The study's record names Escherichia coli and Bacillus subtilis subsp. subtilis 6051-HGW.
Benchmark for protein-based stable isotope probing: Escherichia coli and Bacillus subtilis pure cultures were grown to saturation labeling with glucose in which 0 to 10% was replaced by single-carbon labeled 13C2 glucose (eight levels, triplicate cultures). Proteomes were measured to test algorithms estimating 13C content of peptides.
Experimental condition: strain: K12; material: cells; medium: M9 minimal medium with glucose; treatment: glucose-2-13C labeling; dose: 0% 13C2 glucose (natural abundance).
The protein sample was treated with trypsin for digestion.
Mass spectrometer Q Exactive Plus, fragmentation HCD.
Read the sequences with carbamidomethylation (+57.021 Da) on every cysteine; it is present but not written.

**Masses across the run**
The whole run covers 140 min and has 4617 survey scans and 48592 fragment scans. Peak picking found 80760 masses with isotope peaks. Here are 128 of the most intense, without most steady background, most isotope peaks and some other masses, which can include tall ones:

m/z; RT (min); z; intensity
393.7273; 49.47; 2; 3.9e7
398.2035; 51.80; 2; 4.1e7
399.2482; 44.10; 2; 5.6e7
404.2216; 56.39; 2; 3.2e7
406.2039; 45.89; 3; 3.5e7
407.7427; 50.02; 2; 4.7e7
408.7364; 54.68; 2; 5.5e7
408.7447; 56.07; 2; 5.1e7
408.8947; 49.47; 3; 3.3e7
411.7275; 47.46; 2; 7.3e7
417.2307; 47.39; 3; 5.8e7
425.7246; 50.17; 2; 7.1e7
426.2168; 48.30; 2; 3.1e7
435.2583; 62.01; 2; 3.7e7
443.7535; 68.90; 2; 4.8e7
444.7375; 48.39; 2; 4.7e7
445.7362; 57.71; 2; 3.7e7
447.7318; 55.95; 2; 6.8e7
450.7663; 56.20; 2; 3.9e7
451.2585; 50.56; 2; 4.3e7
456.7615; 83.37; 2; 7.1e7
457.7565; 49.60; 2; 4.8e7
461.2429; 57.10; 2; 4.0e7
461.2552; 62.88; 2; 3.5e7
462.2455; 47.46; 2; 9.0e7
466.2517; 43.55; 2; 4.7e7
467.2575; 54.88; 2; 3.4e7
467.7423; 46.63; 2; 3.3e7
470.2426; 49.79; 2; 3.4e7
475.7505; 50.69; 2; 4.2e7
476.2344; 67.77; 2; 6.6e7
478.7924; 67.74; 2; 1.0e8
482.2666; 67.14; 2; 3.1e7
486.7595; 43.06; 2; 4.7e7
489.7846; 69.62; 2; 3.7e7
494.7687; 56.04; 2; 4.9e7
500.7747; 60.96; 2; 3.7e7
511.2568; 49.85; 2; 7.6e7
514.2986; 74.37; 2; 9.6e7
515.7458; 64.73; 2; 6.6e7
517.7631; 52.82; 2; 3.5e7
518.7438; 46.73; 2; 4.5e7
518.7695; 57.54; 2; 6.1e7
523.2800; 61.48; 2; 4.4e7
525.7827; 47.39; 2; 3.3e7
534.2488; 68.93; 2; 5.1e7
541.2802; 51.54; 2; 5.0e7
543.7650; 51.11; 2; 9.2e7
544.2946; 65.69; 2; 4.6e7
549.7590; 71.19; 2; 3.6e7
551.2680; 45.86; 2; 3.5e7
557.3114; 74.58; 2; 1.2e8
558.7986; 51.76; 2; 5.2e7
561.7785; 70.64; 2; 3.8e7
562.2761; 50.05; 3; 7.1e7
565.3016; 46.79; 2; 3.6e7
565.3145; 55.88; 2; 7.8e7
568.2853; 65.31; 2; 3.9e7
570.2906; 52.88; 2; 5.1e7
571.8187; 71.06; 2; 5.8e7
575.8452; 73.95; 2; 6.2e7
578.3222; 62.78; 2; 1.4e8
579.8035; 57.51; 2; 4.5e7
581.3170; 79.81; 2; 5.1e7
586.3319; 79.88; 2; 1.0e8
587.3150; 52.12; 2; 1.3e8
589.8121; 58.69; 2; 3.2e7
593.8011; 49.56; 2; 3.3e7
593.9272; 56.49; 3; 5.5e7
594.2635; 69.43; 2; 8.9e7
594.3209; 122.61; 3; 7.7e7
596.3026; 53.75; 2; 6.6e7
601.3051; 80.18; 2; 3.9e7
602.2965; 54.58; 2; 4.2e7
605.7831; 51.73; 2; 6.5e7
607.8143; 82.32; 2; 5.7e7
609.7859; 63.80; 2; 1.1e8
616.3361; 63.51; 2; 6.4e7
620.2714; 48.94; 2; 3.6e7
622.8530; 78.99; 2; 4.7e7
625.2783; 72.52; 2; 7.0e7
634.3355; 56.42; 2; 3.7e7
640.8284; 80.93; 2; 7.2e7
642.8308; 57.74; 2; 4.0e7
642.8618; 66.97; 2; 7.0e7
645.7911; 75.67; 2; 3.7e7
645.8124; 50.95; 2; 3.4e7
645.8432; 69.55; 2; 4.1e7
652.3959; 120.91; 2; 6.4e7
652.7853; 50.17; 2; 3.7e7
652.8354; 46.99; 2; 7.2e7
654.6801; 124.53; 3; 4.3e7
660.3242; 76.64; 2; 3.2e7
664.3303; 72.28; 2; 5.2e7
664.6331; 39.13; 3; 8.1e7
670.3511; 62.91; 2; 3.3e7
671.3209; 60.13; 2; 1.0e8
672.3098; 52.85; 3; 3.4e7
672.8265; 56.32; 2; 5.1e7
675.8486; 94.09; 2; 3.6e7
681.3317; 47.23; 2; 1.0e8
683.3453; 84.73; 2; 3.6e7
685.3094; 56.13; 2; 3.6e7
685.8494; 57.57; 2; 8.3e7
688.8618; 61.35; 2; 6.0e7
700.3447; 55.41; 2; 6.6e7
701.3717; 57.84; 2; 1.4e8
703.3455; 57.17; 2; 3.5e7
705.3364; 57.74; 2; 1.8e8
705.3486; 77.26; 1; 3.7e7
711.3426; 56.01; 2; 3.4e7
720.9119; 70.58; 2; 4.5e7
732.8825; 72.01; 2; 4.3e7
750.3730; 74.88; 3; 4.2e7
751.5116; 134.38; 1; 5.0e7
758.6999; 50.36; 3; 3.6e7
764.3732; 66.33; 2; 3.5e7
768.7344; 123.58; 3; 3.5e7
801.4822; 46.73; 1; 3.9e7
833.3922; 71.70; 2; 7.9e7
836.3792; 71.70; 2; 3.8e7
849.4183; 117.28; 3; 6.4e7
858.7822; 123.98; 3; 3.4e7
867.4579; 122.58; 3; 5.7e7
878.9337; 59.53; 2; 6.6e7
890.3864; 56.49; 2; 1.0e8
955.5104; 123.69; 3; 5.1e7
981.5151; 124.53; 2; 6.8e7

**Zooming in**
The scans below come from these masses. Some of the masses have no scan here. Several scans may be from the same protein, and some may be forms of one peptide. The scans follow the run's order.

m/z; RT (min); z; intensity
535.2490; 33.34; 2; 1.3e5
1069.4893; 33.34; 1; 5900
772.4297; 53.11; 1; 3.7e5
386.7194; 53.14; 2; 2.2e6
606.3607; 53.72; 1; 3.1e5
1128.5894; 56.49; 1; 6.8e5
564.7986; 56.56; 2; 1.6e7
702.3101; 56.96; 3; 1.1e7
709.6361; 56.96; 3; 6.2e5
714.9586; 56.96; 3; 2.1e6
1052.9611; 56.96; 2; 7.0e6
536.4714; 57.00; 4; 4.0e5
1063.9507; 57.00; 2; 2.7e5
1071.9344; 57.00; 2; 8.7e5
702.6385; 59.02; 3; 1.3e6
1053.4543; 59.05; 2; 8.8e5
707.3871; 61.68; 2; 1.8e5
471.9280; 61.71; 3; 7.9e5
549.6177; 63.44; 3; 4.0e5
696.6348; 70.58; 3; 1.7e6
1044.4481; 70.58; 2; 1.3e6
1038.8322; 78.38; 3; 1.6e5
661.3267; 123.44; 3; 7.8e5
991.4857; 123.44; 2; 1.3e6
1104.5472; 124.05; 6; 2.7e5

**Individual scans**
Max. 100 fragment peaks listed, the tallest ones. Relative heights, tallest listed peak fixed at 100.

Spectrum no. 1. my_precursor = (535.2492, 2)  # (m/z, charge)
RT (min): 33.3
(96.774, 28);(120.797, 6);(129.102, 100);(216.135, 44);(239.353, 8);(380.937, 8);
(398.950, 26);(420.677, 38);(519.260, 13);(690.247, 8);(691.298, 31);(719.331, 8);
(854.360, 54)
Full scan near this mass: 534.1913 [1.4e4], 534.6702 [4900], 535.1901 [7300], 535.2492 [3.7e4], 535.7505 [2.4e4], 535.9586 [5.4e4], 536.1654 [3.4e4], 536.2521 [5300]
Assignment: SKYGDETNR
Confidence: 0.90
Source protein: Ferrienterobactin receptor (fepA, P05825)
Ion assignments: 216.135 b2; 519.260 y4; 691.298 y6; 854.360 y7

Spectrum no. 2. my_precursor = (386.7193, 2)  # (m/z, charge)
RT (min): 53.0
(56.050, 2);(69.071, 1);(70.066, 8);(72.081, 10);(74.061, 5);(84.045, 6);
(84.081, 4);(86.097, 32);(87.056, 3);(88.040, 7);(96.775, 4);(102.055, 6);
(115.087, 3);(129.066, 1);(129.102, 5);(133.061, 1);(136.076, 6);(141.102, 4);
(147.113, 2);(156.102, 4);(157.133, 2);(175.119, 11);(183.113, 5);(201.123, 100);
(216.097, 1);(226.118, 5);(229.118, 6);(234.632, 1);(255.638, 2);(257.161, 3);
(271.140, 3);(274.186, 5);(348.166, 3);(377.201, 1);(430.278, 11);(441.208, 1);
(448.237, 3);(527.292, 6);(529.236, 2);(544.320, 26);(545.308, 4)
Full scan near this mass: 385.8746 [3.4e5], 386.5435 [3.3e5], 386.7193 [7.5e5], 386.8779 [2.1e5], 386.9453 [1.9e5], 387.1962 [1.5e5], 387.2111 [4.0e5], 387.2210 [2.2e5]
Assignment: DINGVVR
Confidence: 0.90
Source protein: Ferrienterobactin receptor (fepA, P05825)
Ion assignments: 72.081 imm. V; 86.097 imm. L/I; 87.056 imm. N; 88.040 a1; 175.119 y1; 201.123 a2; 229.118 b2; 257.161 y2-NH3; 271.140 NGV internal; 274.186 y2; 430.278 y4; 527.292 y5-NH3; 544.320 y5

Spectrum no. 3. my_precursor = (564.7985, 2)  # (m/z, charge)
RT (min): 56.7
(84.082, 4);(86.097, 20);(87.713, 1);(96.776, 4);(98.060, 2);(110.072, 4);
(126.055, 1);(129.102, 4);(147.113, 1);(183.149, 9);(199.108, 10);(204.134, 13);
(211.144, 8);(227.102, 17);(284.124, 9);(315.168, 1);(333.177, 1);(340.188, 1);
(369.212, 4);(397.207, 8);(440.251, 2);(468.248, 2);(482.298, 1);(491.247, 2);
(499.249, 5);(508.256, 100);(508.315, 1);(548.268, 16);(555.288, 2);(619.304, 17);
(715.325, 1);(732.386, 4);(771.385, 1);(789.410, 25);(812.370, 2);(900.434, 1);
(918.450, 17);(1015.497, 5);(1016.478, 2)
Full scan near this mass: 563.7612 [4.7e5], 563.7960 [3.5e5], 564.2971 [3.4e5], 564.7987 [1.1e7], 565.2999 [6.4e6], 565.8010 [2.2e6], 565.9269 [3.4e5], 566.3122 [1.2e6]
Assignment: IPEGLAGGTEGK
Confidence: 0.99
Source protein: Ferrienterobactin receptor (fepA, P05825)
Ion assignments: 84.082 imm. K-NH3; 86.097 imm. L/I; 129.102 y1-H2O; 147.113 y1; 183.149 a2; 199.108 PE-CO internal; 204.134 y2; 211.144 b2; 227.102 PE internal; 284.124 PEG internal; 315.168 y3-H2O; 333.177 y3; 340.188 b3; 369.212 a4; 397.207 b4; 468.248 PEGLA internal; 491.247 y5; 499.249 y11-H2O 2+; 508.256 y11 2+; 548.268 y6; 619.304 y7; 732.386 y8; 789.410 y9; 900.434 y10-H2O; 918.450 y10; 1015.497 y11

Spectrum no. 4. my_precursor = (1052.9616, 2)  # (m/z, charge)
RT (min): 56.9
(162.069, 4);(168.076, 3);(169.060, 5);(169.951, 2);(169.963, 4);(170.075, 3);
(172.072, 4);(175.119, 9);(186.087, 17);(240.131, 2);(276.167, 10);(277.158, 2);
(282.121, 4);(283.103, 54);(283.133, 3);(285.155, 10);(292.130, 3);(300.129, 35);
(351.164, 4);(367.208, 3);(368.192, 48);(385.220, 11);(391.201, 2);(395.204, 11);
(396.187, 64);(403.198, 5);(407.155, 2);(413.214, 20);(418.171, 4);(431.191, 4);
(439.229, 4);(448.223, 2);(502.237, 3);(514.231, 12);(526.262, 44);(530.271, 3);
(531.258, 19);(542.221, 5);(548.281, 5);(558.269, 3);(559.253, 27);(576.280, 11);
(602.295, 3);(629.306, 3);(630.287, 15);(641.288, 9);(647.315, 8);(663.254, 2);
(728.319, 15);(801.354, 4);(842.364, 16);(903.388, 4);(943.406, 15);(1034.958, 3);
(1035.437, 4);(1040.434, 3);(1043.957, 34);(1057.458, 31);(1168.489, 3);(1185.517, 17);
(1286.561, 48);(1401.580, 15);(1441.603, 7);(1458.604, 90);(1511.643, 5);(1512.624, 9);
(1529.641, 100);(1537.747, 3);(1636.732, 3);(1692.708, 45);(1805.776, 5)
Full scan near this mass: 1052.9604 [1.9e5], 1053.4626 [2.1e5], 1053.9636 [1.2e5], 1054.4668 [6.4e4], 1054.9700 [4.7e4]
Assignment: QGNLYAGDTQNTNSDSYTR
Confidence: 0.99
Source protein: Ferrienterobactin receptor (fepA, P05825)
Ion assignments: 168.076 b2-H2O; 169.060 b2-NH3; 172.072 GN internal; 175.119 y1; 186.087 b2; 276.167 y2; 282.121 b3-H2O; 283.103 b3-NH3; 285.155 GNL internal; 292.130 YAG internal; 300.129 b3; 385.220 a4; 395.204 b4-H2O; 396.187 b4-NH3; 407.155 YAGD internal; 413.214 b4; 439.229 y3; 526.262 y4; 548.281 a5; 558.269 b5-H2O; 559.253 b5-NH3; 576.280 b5; 629.306 b6-H2O; 630.287 b6-NH3; 641.288 y5; 647.315 b6; 728.319 y6; 801.354 b8-H2O; 842.364 y7; 943.406 y8; 1040.434 y9-NH3; 1043.957 prec-H2O 2+; 1057.458 y9; 1168.489 y10-NH3; 1185.517 y10; 1286.561 y11; 1401.580 y12; 1458.604 y13; 1511.643 y14-H2O; 1512.624 y14-NH3; 1529.641 y14; 1692.708 y15; 1805.776 y16

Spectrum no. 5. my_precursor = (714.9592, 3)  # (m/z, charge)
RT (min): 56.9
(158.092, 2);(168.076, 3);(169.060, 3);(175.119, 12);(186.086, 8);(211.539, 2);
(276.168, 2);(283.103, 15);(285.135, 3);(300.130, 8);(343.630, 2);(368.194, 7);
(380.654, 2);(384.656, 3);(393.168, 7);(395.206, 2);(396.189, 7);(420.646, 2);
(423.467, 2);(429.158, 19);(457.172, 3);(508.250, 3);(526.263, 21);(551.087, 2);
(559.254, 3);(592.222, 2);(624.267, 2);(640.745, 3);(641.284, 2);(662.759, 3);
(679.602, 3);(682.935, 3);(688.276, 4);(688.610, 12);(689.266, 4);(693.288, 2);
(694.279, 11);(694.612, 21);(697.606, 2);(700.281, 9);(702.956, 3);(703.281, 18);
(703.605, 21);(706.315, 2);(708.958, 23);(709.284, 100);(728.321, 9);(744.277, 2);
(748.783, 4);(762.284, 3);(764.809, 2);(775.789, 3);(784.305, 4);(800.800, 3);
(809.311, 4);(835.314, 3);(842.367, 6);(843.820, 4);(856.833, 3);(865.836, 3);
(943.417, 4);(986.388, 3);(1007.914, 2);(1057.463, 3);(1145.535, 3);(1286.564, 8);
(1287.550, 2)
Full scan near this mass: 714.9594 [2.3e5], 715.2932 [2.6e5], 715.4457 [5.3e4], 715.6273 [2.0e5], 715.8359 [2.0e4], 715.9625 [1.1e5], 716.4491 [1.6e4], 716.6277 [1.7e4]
Compared with scan 4, this peptide measures about 37.95 Da heavier. The peaks in common include scan 4's y2, y4, y5, y6, y7, y8, y9 and y11.
Assignment: QGNLYAGDTQNTNSDSYTR with a calcium ion in place of two protons (+37.947 Da); the site is not settled
Confidence: 0.90
Source protein: Ferrienterobactin receptor (fepA, P05825)
Ion assignments: 158.092 a2; 168.076 b2-H2O; 169.060 b2-NH3; 175.119 y1; 186.086 b2; 276.168 y2; 283.103 b3-NH3; 300.130 b3; 395.206 b4-H2O; 396.189 b4-NH3; 508.250 y4-H2O; 526.263 y4; 559.254 b5-NH3; 624.267 y5-NH3; 641.284 y5; 708.958 prec-H2O 3+; 709.284 prec-NH3 3+; 728.321 y6; 748.783 y13 2+; 775.789 y14-NH3 2+; 784.305 y14 2+; 842.367 y7; 856.833 y15-H2O 2+; 865.836 y15 2+; 943.417 y8; 1007.914 y18 2+; 1057.463 y9; 1286.564 y11

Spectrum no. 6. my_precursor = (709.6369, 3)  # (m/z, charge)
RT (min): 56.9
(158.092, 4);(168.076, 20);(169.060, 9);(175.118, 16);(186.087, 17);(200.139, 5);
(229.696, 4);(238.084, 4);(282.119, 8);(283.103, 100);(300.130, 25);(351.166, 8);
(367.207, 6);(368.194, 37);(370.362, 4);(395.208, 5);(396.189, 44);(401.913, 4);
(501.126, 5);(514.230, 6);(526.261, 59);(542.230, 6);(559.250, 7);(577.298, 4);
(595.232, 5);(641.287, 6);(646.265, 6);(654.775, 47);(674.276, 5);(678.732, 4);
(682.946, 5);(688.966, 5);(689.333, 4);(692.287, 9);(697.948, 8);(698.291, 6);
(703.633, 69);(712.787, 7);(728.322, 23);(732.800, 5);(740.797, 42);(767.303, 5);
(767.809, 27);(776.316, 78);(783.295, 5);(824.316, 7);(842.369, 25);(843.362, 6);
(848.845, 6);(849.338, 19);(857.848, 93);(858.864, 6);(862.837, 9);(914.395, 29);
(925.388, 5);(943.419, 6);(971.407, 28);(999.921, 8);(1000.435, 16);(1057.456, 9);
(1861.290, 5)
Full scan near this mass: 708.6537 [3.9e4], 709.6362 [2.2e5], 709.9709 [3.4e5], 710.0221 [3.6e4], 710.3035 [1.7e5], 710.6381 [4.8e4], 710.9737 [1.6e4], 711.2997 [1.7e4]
Relative to scan 4, this peptide measures about 21.98 Da heavier. Shared peaks include scan 4's b2, b3, y1, y4, y5, y6, y7 and y9.
Assignment: QGNLYAGDTQNTNSDSYTR, carrying a sodium ion in place of a proton (+21.982 Da) at an undetermined site
Confidence: 0.90
Source protein: Ferrienterobactin receptor (fepA, P05825)
Ion assignments: 158.092 a2; 168.076 b2-H2O; 169.060 b2-NH3; 175.118 y1; 186.087 b2; 282.119 b3-H2O; 283.103 b3-NH3; 300.130 b3; 396.189 b4-NH3; 526.261 y4; 559.250 b5-NH3; 641.287 y5; 703.633 prec-H2O 3+; 728.322 y6; 740.797 y13 2+; 767.809 y14-NH3 2+; 776.316 y14 2+; 824.316 b8-NH3; 842.369 y7; 848.845 y15-H2O 2+; 849.338 y15-NH3 2+; 857.848 y15 2+; 914.395 y16 2+; 971.407 y17 2+; 999.921 y18 2+; 1057.456 y9

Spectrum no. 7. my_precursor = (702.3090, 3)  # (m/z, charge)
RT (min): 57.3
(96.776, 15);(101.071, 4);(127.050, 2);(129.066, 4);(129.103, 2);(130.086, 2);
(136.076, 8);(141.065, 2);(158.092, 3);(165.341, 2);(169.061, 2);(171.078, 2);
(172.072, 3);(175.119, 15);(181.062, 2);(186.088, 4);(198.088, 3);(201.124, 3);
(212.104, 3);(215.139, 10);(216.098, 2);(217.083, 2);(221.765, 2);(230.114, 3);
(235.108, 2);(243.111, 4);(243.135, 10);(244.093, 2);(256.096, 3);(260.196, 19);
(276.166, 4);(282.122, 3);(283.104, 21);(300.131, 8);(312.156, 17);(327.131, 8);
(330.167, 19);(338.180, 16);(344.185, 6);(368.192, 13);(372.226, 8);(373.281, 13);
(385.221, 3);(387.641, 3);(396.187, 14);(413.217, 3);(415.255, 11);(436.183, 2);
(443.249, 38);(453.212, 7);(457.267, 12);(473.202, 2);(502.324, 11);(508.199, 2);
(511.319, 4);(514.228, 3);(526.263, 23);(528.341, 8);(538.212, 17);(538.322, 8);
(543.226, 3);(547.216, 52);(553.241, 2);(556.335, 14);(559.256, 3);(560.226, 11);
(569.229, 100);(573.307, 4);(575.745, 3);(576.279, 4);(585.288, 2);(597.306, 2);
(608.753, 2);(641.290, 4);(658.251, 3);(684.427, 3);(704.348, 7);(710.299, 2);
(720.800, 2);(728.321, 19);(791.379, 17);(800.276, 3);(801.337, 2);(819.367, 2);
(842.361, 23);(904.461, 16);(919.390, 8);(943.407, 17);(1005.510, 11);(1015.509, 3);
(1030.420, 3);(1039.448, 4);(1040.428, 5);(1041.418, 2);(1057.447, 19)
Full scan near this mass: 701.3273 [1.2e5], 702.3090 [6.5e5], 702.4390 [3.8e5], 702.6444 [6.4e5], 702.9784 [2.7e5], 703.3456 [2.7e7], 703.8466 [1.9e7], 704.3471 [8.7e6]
The same neutral mass as scan 4, at another charge and at about the same time. The peaks in common include that scan's y1, y2, y4, y5, y6, y7, y8 and y9.
Assignment: QGNLYAGDTQNTNSDSYTR
Confidence: 0.99
Source protein: Ferrienterobactin receptor (fepA, P05825)
Ion assignments: 101.071 a1; 136.076 imm. Y; 158.092 a2; 169.061 b2-NH3; 175.119 y1; 186.088 b2; 244.093 AGD internal; 276.166 y2; 282.122 b3-H2O; 283.104 b3-NH3; 300.131 b3; 385.221 a4; 396.187 b4-NH3; 413.217 b4; 526.263 y4; 559.256 b5-NH3; 576.279 b5; 641.290 y5; 704.348 b7; 720.800 y13-H2O 2+; 728.321 y6; 819.367 b8; 842.361 y7; 943.407 y8; 1039.448 y9-H2O; 1040.428 y9-NH3; 1057.447 y9

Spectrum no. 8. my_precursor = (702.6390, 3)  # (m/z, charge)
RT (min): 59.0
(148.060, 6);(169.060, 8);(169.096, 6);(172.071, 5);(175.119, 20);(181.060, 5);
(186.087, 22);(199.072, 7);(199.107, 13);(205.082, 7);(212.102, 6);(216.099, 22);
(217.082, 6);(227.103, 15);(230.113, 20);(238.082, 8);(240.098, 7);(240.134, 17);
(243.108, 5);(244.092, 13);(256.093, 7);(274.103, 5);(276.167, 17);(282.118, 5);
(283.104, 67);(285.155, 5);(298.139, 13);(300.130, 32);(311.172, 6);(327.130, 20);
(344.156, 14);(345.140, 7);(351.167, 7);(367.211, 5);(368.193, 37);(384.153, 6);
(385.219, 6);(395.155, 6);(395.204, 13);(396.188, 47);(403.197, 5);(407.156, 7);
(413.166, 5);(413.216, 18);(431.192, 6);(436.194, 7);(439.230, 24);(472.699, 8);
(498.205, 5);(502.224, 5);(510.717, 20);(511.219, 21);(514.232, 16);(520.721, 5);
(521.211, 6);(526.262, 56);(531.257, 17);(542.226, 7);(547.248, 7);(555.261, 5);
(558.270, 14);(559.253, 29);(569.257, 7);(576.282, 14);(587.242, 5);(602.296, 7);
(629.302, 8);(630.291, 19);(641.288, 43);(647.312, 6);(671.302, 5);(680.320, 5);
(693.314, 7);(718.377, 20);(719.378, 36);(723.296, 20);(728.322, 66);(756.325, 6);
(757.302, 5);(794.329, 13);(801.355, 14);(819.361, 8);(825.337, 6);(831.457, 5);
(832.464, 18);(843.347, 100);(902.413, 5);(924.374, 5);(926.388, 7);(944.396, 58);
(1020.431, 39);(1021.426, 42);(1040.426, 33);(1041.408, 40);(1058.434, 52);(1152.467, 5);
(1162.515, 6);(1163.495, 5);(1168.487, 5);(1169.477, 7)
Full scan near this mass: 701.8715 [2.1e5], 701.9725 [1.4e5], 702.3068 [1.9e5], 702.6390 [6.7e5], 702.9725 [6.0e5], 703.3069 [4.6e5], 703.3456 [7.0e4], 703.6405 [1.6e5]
Relative to scan 4, the neutral mass is about 0.99 Da heavier. Shared peaks include scan 4's b5, b6, y1, y2, y3, y4, y5 and y6. Moved by the same mass: scan 4's y7 to 843.347, y8 to 944.396, y9 to 1058.434.
Assignment: QGNLYAGDTQNTN[+0.9840]SDSYTR
Confidence: 0.99
Source protein: Ferrienterobactin receptor (fepA, P05825)
Ion assignments: 169.060 b2-NH3; 172.071 GN internal; 175.119 y1; 186.087 b2; 199.072 DT-H2O internal; 212.102 TQ-H2O internal; 216.099 NT internal; 217.082 DT internal; 230.113 TQ internal; 243.108 QN internal; 244.092 AGD internal; 256.093 GDT-H2O internal; 274.103 GDT internal; 276.167 y2; 282.118 b3-H2O; 283.104 b3-NH3; 285.155 GNL internal; 300.130 b3; 327.130 DTQ-H2O internal; 344.156 TQN internal; 345.140 DTQ internal; 385.219 a4; 395.204 b4-H2O; 396.188 b4-NH3; 407.156 YAGD internal; 413.216 b4; 439.230 y3; 472.699 y8 2+; 520.721 y9-H2O 2+; 521.211 y9-NH3 2+; 526.262 y4; 558.270 b5-H2O; 559.253 b5-NH3; 576.282 b5; 629.302 b6-H2O; 630.291 b6-NH3; 641.288 y5; 647.312 b6; 728.322 y6; 757.302 y14-NH3 2+; 801.355 b8-H2O; 819.361 b8; 825.337 y7-H2O; 843.347 y7; 926.388 y8-H2O; 944.396 y8; 1040.426 y9-H2O; 1041.408 y9-NH3; 1058.434 y9; 1162.515 b11; 1168.487 y10-H2O; 1169.477 y10-NH3

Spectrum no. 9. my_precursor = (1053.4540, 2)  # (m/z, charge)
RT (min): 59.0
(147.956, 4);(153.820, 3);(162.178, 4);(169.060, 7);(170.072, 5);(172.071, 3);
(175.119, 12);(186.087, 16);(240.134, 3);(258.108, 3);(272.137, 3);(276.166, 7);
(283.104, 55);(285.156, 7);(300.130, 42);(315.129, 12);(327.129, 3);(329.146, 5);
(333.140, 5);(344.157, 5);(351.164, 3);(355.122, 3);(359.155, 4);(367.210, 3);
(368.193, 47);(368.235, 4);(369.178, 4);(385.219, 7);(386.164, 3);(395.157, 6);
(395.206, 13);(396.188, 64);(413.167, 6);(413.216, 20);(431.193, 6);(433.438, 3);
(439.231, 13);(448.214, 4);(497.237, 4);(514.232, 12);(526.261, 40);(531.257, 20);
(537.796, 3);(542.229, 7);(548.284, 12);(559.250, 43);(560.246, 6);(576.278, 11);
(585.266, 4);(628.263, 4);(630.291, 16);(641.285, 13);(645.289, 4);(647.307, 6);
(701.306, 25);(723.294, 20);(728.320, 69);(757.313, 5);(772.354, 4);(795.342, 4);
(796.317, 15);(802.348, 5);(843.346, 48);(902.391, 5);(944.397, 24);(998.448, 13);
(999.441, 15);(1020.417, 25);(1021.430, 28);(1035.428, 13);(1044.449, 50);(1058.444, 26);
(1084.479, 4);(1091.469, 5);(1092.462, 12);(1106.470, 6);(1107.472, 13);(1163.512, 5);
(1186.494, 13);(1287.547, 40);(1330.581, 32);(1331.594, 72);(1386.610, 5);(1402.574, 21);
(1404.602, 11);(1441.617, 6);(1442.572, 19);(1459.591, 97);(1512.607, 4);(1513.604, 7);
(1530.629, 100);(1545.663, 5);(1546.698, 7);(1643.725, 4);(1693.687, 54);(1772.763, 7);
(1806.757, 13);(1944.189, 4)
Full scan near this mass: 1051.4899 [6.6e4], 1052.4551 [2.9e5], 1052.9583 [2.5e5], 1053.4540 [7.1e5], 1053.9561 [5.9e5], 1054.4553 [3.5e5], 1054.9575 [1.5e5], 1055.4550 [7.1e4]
Same neutral mass as scan 8, in a different charge state and at about the same time. Shared peaks include that scan's y2, y3, y4, y5, y6, y7, y8 and y9.
Assignment: QGNLYAGDTQNTN[+0.9840]SDSYTR
Confidence: 0.99
Source protein: Ferrienterobactin receptor (fepA, P05825)
Ion assignments: 169.060 b2-NH3; 172.071 GN internal; 175.119 y1; 186.087 b2; 272.137 a3; 276.166 y2; 283.104 b3-NH3; 285.156 GNL internal; 300.130 b3; 344.157 TQN internal; 385.219 a4; 395.206 b4-H2O; 396.188 b4-NH3; 413.216 b4; 439.231 y3; 526.261 y4; 548.284 a5; 559.250 b5-NH3; 576.278 b5; 630.291 b6-NH3; 641.285 y5; 647.307 b6; 728.320 y6; 757.313 y14-NH3 2+; 843.346 y7; 902.391 b9-H2O; 944.397 y8; 1044.449 prec-H2O 2+; 1058.444 y9; 1186.494 y10; 1287.547 y11; 1402.574 y12; 1442.572 y13-NH3; 1459.591 y13; 1512.607 y14-H2O; 1513.604 y14-NH3; 1530.629 y14; 1693.687 y15; 1806.757 y16

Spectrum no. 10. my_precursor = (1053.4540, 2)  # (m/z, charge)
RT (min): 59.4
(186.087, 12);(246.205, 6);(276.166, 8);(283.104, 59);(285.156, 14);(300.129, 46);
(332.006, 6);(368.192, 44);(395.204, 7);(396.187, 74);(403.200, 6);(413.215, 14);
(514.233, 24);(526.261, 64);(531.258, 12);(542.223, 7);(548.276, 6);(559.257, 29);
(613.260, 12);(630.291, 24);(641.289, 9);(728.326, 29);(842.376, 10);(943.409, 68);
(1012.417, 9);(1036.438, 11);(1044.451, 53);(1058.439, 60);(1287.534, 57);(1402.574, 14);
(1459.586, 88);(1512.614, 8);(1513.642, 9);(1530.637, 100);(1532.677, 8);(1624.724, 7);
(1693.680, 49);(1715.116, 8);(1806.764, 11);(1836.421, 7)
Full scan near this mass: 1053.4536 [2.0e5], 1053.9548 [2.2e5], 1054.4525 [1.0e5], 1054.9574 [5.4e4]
Same precursor as scan 9 and at about the same time. A modification may sit on another residue here, which would move the fragments between the two sites. Shared peaks include scan 9's y6, y9, y11, y12, y13, y14, y15 and y16.
Assignment: QGNLYAGDTQN[+0.9840]TNSDSYTR
Confidence: 0.98
Source protein: Ferrienterobactin receptor (fepA, P05825)
Ion assignments: 186.087 b2; 276.166 y2; 283.104 b3-NH3; 285.156 GNL internal; 300.129 b3; 395.204 b4-H2O; 396.187 b4-NH3; 413.215 b4; 526.261 y4; 559.257 b5-NH3; 630.291 b6-NH3; 641.289 y5; 728.326 y6; 842.376 y7; 943.409 y8; 1044.451 prec-H2O 2+; 1058.439 y9; 1287.534 y11; 1402.574 y12; 1459.586 y13; 1512.614 y14-H2O; 1530.637 y14; 1693.680 y15; 1806.764 y16

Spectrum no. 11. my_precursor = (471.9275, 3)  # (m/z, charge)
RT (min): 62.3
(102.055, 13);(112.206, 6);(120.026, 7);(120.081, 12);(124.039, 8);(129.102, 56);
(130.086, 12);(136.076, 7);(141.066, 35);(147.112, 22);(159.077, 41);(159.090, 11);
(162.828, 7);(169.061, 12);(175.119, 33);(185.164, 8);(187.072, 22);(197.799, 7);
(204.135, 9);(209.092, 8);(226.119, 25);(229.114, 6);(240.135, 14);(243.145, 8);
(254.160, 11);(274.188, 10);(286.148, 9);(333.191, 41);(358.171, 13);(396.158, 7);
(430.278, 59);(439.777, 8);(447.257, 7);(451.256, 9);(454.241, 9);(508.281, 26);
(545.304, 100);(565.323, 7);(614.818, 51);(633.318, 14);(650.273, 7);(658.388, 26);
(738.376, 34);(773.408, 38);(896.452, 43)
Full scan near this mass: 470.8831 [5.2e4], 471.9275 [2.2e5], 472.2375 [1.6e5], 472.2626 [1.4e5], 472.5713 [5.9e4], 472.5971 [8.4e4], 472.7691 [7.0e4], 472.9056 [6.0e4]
Relative to scan 2, the neutral mass is about 641.34 Da heavier. Shared peaks include scan 2's y1, y2 and y4.
Assignment: EGVINKDIN[+0.9840]GVVR
Confidence: 0.99
Source protein: Ferrienterobactin receptor (fepA, P05825)
Ion assignments: 102.055 a1; 159.077 a2; 169.061 b2-H2O; 175.119 y1; 187.072 b2; 243.145 NK internal; 274.188 y2; 358.171 NKD internal; 430.278 y4; 451.256 y8 2+; 508.281 y9 2+; 545.304 y5; 658.388 y6; 738.376 b7-H2O; 773.408 y7

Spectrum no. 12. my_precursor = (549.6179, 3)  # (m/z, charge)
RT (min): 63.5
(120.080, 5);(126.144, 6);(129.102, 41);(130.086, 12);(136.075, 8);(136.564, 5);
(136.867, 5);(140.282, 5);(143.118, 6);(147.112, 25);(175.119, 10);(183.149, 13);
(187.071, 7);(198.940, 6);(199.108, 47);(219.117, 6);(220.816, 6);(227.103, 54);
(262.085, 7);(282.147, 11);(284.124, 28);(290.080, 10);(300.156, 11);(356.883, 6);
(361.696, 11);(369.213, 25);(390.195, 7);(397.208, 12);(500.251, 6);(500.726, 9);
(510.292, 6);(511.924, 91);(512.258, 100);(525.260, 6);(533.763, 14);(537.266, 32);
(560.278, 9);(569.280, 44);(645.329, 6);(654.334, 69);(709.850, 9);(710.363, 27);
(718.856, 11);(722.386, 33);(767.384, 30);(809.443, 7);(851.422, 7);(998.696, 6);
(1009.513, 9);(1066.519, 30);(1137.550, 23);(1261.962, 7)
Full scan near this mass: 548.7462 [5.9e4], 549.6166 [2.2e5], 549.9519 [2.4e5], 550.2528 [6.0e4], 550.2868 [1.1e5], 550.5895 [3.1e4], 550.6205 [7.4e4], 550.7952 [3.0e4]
Relative to scan 3, this peptide measures about 518.25 Da heavier. Shared peaks include scan 3's b4 and y1. Shifted by that mass, divided by the ion's charge: that scan's y2 to 722.386 (y6 here), y3 to 851.422 (y7 here), y6 to 1066.519 (y10 here), y7 to 1137.550 (y11 here), y11 2+ to 767.384 (y15 2+ here).
Assignment: IPEGLAGGTEGKFNEK
Confidence: 0.99
Source protein: Ferrienterobactin receptor (fepA, P05825)
Ion assignments: 120.080 imm. F; 129.102 y1-H2O; 130.086 y1-NH3; 147.112 y1; 183.149 a2; 187.071 EG internal; 199.108 PE-CO internal; 227.103 PE internal; 282.147 EGL-H2O internal; 284.124 PEG internal; 300.156 EGL internal; 361.696 y6 2+; 369.213 a4; 390.195 y3; 397.208 b4; 510.292 b5; 511.924 y15 3+; 512.258 y15 3+ M+1; 533.763 y10 2+; 537.266 y4; 560.278 y11-H2O 2+; 569.280 y11 2+; 645.329 y13-H2O 2+; 654.334 y13 2+; 709.850 y14-H2O 2+; 718.856 y14 2+; 722.386 y6; 767.384 y15 2+; 851.422 y7; 1066.519 y10; 1137.550 y11

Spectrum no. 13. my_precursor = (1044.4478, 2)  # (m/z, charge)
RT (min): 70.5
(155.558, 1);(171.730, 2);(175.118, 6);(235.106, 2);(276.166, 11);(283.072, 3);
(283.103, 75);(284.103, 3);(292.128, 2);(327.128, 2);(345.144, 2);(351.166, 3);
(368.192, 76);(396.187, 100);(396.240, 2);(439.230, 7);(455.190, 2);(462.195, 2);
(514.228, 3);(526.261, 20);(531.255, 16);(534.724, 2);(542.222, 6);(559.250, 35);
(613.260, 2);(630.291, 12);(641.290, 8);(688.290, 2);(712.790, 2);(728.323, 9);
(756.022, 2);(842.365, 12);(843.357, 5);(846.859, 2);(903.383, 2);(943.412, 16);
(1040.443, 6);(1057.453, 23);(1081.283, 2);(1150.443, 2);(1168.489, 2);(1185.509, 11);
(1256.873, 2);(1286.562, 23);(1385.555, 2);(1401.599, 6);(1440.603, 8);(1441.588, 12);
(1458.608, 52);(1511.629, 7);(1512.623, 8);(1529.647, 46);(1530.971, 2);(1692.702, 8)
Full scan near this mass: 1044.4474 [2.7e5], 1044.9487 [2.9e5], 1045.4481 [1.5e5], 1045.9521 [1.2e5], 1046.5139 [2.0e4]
Against scan 7, this peptide measures about 17.02 Da lighter. Recurring here: that scan's y1, y2, y4, y5, y6, y7, y8 and y9. Moved by the same mass: that scan's b3 to 283.103, b4 to 396.187, b5 to 559.250.
Assignment: [-17.0265]-QGNLYAGDTQNTNSDSYTR
Confidence: 0.99
Source protein: Ferrienterobactin receptor (fepA, P05825)
Ion assignments: 175.118 y1; 235.106 YA internal; 276.166 y2; 283.103 b3; 292.128 YAG internal; 368.192 a4; 396.187 b4; 439.230 y3; 526.261 y4; 531.255 a5; 542.222 b5-NH3; 559.250 b5; 613.260 b6-NH3; 630.291 b6; 641.290 y5; 728.323 y6; 842.365 y7; 846.859 y15 2+; 903.383 b9; 943.412 y8; 1057.453 y9; 1168.489 y10-NH3; 1185.509 y10; 1286.562 y11; 1401.599 y12; 1440.603 y13-H2O; 1441.588 y13-NH3; 1458.608 y13; 1511.629 y14-H2O; 1512.623 y14-NH3; 1529.647 y14; 1692.702 y15

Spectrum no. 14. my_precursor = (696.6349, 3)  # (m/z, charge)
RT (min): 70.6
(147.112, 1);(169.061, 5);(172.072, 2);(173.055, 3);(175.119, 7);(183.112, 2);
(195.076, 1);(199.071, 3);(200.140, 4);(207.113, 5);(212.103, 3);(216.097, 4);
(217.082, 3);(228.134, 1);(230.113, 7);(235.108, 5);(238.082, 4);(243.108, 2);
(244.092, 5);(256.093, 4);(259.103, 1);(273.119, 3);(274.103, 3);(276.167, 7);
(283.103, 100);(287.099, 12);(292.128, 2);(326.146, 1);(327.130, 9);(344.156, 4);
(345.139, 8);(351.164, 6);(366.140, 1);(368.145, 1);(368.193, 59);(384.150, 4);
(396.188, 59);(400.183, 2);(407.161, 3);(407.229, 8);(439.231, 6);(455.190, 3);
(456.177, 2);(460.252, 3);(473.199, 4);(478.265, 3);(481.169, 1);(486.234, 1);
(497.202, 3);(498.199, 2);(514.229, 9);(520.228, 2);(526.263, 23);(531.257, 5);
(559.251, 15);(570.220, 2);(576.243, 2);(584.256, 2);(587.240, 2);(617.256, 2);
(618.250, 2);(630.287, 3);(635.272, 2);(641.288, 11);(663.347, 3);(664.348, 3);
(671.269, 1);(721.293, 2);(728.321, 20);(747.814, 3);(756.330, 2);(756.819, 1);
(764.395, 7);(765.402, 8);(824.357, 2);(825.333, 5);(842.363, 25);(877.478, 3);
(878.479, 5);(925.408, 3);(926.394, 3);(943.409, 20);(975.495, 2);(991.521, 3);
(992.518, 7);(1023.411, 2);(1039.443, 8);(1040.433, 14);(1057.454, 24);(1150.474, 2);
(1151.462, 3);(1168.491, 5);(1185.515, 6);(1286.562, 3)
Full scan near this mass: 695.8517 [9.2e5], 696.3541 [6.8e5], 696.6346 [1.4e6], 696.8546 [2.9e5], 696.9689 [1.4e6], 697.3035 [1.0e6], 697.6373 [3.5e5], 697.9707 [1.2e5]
Same neutral mass as scan 13, at another charge and at about the same time. Recurring here: scan 13's y4, y5, y6, y7, y8, y9, y10 and y11.
Assignment: [-17.0265]-QGNLYAGDTQNTNSDSYTR
Confidence: 0.99
Source protein: Ferrienterobactin receptor (fepA, P05825)
Ion assignments: 169.061 b2; 172.072 GN internal; 175.119 y1; 199.071 DT-H2O internal; 200.140 NL-CO internal; 207.113 YA-CO internal; 212.103 TQ-H2O internal; 216.097 NT internal; 217.082 DT internal; 228.134 NL internal; 230.113 TQ internal; 235.108 YA internal; 243.108 QN internal; 244.092 AGD internal; 256.093 GDT-H2O internal; 274.103 GDT internal; 276.167 y2; 283.103 b3; 292.128 YAG internal; 326.146 TQN-H2O internal; 327.130 DTQ-H2O internal; 344.156 TQN internal; 345.139 DTQ internal; 368.193 a4; 396.188 b4; 439.231 y3; 520.228 y9-H2O 2+; 526.263 y4; 531.257 a5; 559.251 b5; 584.256 y10-H2O 2+; 630.287 b6; 635.272 y11-NH3 2+; 641.288 y5; 721.293 y13-NH3 2+; 728.321 y6; 756.819 y14-NH3 2+; 824.357 y7-H2O; 825.333 y7-NH3; 842.363 y7; 925.408 y8-H2O; 943.409 y8; 1039.443 y9-H2O; 1040.433 y9-NH3; 1057.454 y9; 1168.491 y10-NH3; 1185.515 y10; 1286.562 y11
Likely interfering peptide: DGNLNLTGQAPYK, 2+, precursor 695.85. Ions: 147.112 y1; 173.055 b2; 287.099 b3; 400.183 b4; 407.229 y3; 478.265 y4; 514.229 b5; 663.347 y6; 764.395 y7; 877.478 y8; 991.521 y9

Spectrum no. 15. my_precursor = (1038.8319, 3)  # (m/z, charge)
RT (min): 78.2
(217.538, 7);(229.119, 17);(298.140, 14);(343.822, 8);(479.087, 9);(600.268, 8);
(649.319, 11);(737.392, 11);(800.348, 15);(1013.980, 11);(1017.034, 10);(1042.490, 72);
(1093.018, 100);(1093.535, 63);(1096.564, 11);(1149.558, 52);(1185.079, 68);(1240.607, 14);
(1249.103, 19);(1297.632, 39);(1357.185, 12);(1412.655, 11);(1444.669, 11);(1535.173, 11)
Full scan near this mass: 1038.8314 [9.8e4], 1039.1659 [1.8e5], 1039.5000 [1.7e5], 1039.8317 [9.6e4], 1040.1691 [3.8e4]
Assignment: DLSSNTQALTGTNTGGAIDGVSTTDRSPYSK
Confidence: 0.90
Source protein: Ferrienterobactin receptor (fepA, P05825)
Ion assignments: 229.119 b2; 298.140 b3-H2O; 649.319 y12 2+; 737.392 y6; 1013.980 y20 2+; 1042.490 y21 2+; 1093.018 y22 2+; 1149.558 y23 2+; 1185.079 y24 2+; 1240.607 y11; 1249.103 y25 2+; 1297.632 y12; 1412.655 y13

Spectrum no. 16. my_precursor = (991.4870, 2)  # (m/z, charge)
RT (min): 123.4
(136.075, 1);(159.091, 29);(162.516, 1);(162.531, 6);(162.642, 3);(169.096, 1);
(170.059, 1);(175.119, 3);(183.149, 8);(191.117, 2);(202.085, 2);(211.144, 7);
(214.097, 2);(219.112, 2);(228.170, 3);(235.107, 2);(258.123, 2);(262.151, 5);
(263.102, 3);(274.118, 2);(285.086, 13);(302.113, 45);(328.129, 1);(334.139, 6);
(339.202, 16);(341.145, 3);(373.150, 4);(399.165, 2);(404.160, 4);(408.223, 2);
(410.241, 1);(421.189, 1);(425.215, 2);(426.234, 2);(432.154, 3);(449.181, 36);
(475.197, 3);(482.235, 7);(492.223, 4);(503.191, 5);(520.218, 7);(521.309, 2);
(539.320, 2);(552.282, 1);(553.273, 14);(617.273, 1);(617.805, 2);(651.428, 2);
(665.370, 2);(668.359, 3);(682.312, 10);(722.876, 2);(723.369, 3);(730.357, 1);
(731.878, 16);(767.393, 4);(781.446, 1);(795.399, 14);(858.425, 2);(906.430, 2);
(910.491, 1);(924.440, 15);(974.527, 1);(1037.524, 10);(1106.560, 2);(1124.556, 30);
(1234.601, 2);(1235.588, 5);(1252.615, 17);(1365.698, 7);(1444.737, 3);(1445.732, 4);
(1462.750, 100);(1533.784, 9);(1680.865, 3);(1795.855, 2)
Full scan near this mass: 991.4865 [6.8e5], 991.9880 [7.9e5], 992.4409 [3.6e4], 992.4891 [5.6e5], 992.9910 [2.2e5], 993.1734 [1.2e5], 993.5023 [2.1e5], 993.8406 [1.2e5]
Assignment: WDFAPLQSLELEAGYSR
Confidence: 0.99
Source protein: Ferrienterobactin receptor (fepA, P05825)
Ion assignments: 136.075 imm. Y; 159.091 imm. W; 169.096 AP internal; 175.119 y1; 183.149 PL-CO internal; 191.117 FA-CO internal; 211.144 PL internal; 219.112 FA internal; 235.107 DF-CO internal; 262.151 y2; 263.102 DF internal; 274.118 a2; 302.113 b2; 334.139 DFA internal; 339.202 PLQ internal; 410.241 APLQ internal; 421.189 a3; 425.215 y3; 426.234 PLQS internal; 449.181 b3; 482.235 y4; 492.223 a4; 520.218 b4; 539.320 PLQSL internal; 553.273 y5; 617.273 b5; 617.805 y11-H2O 2+; 668.359 PLQSLE internal; 682.312 y6; 722.876 y13-H2O 2+; 723.369 y13-NH3 2+; 730.357 b6; 731.878 y13 2+; 767.393 y14 2+; 795.399 y7; 906.430 y8-H2O; 924.440 y8; 1037.524 y9; 1124.556 y10; 1234.601 y11-H2O; 1235.588 y11-NH3; 1252.615 y11; 1365.698 y12; 1444.737 y13-H2O; 1445.732 y13-NH3; 1462.750 y13; 1533.784 y14; 1680.865 y15

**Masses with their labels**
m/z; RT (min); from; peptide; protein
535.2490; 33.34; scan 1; SKYGDETNR; fepA
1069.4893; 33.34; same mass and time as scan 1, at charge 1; SKYGDETNR; fepA
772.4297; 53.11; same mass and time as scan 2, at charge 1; DINGVVR; fepA
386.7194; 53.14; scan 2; DINGVVR; fepA
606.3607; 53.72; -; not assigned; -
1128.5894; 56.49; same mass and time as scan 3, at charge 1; IPEGLAGGTEGK; fepA
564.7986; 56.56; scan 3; IPEGLAGGTEGK; fepA
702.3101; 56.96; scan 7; QGNLYAGDTQNTNSDSYTR; fepA
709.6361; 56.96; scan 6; QGNLYAGDTQNTNSDSYTR plus a sodium ion in place of a proton (+21.982 Da), site not determined; fepA
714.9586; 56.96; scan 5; QGNLYAGDTQNTNSDSYTR and a calcium ion in place of two protons (+37.947 Da), position not fixed by the fragments; fepA
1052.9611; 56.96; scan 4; QGNLYAGDTQNTNSDSYTR; fepA
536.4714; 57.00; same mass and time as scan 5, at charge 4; QGNLYAGDTQNTNSDSYTR, carrying a calcium ion in place of two protons (+37.947 Da) at an undetermined site; fepA
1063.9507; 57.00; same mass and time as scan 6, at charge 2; QGNLYAGDTQNTNSDSYTR with a sodium ion in place of a proton (+21.982 Da) (unlocalised); fepA
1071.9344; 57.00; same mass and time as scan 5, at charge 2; QGNLYAGDTQNTNSDSYTR with a calcium ion in place of two protons (+37.947 Da) (unlocalised); fepA
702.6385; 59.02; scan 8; QGNLYAGDTQNTN[+0.9840]SDSYTR; fepA
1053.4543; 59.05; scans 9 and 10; QGNLYAGDTQNTN[+0.9840]SDSYTR; fepA
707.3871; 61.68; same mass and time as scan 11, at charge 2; EGVINKDIN[+0.9840]GVVR; fepA
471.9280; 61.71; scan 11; EGVINKDIN[+0.9840]GVVR; fepA
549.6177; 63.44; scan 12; IPEGLAGGTEGKFNEK; fepA
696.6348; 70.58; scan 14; [-17.0265]-QGNLYAGDTQNTNSDSYTR; fepA
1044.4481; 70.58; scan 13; [-17.0265]-QGNLYAGDTQNTNSDSYTR; fepA
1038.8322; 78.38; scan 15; DLSSNTQALTGTNTGGAIDGVSTTDRSPYSK; fepA
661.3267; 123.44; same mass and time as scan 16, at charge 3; WDFAPLQSLELEAGYSR; fepA
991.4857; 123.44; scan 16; WDFAPLQSLELEAGYSR; fepA
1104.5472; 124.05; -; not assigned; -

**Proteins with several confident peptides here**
- Scans 1, 2, 3, 4, 5, 6, 7, 8, 9, 10, 11, 12, 13, 14, 15 and 16: 8 peptides of Ferrienterobactin receptor (fepA, P05825). These scans cover residues 248-305, 339-354 and 398-428 of its 746 residues.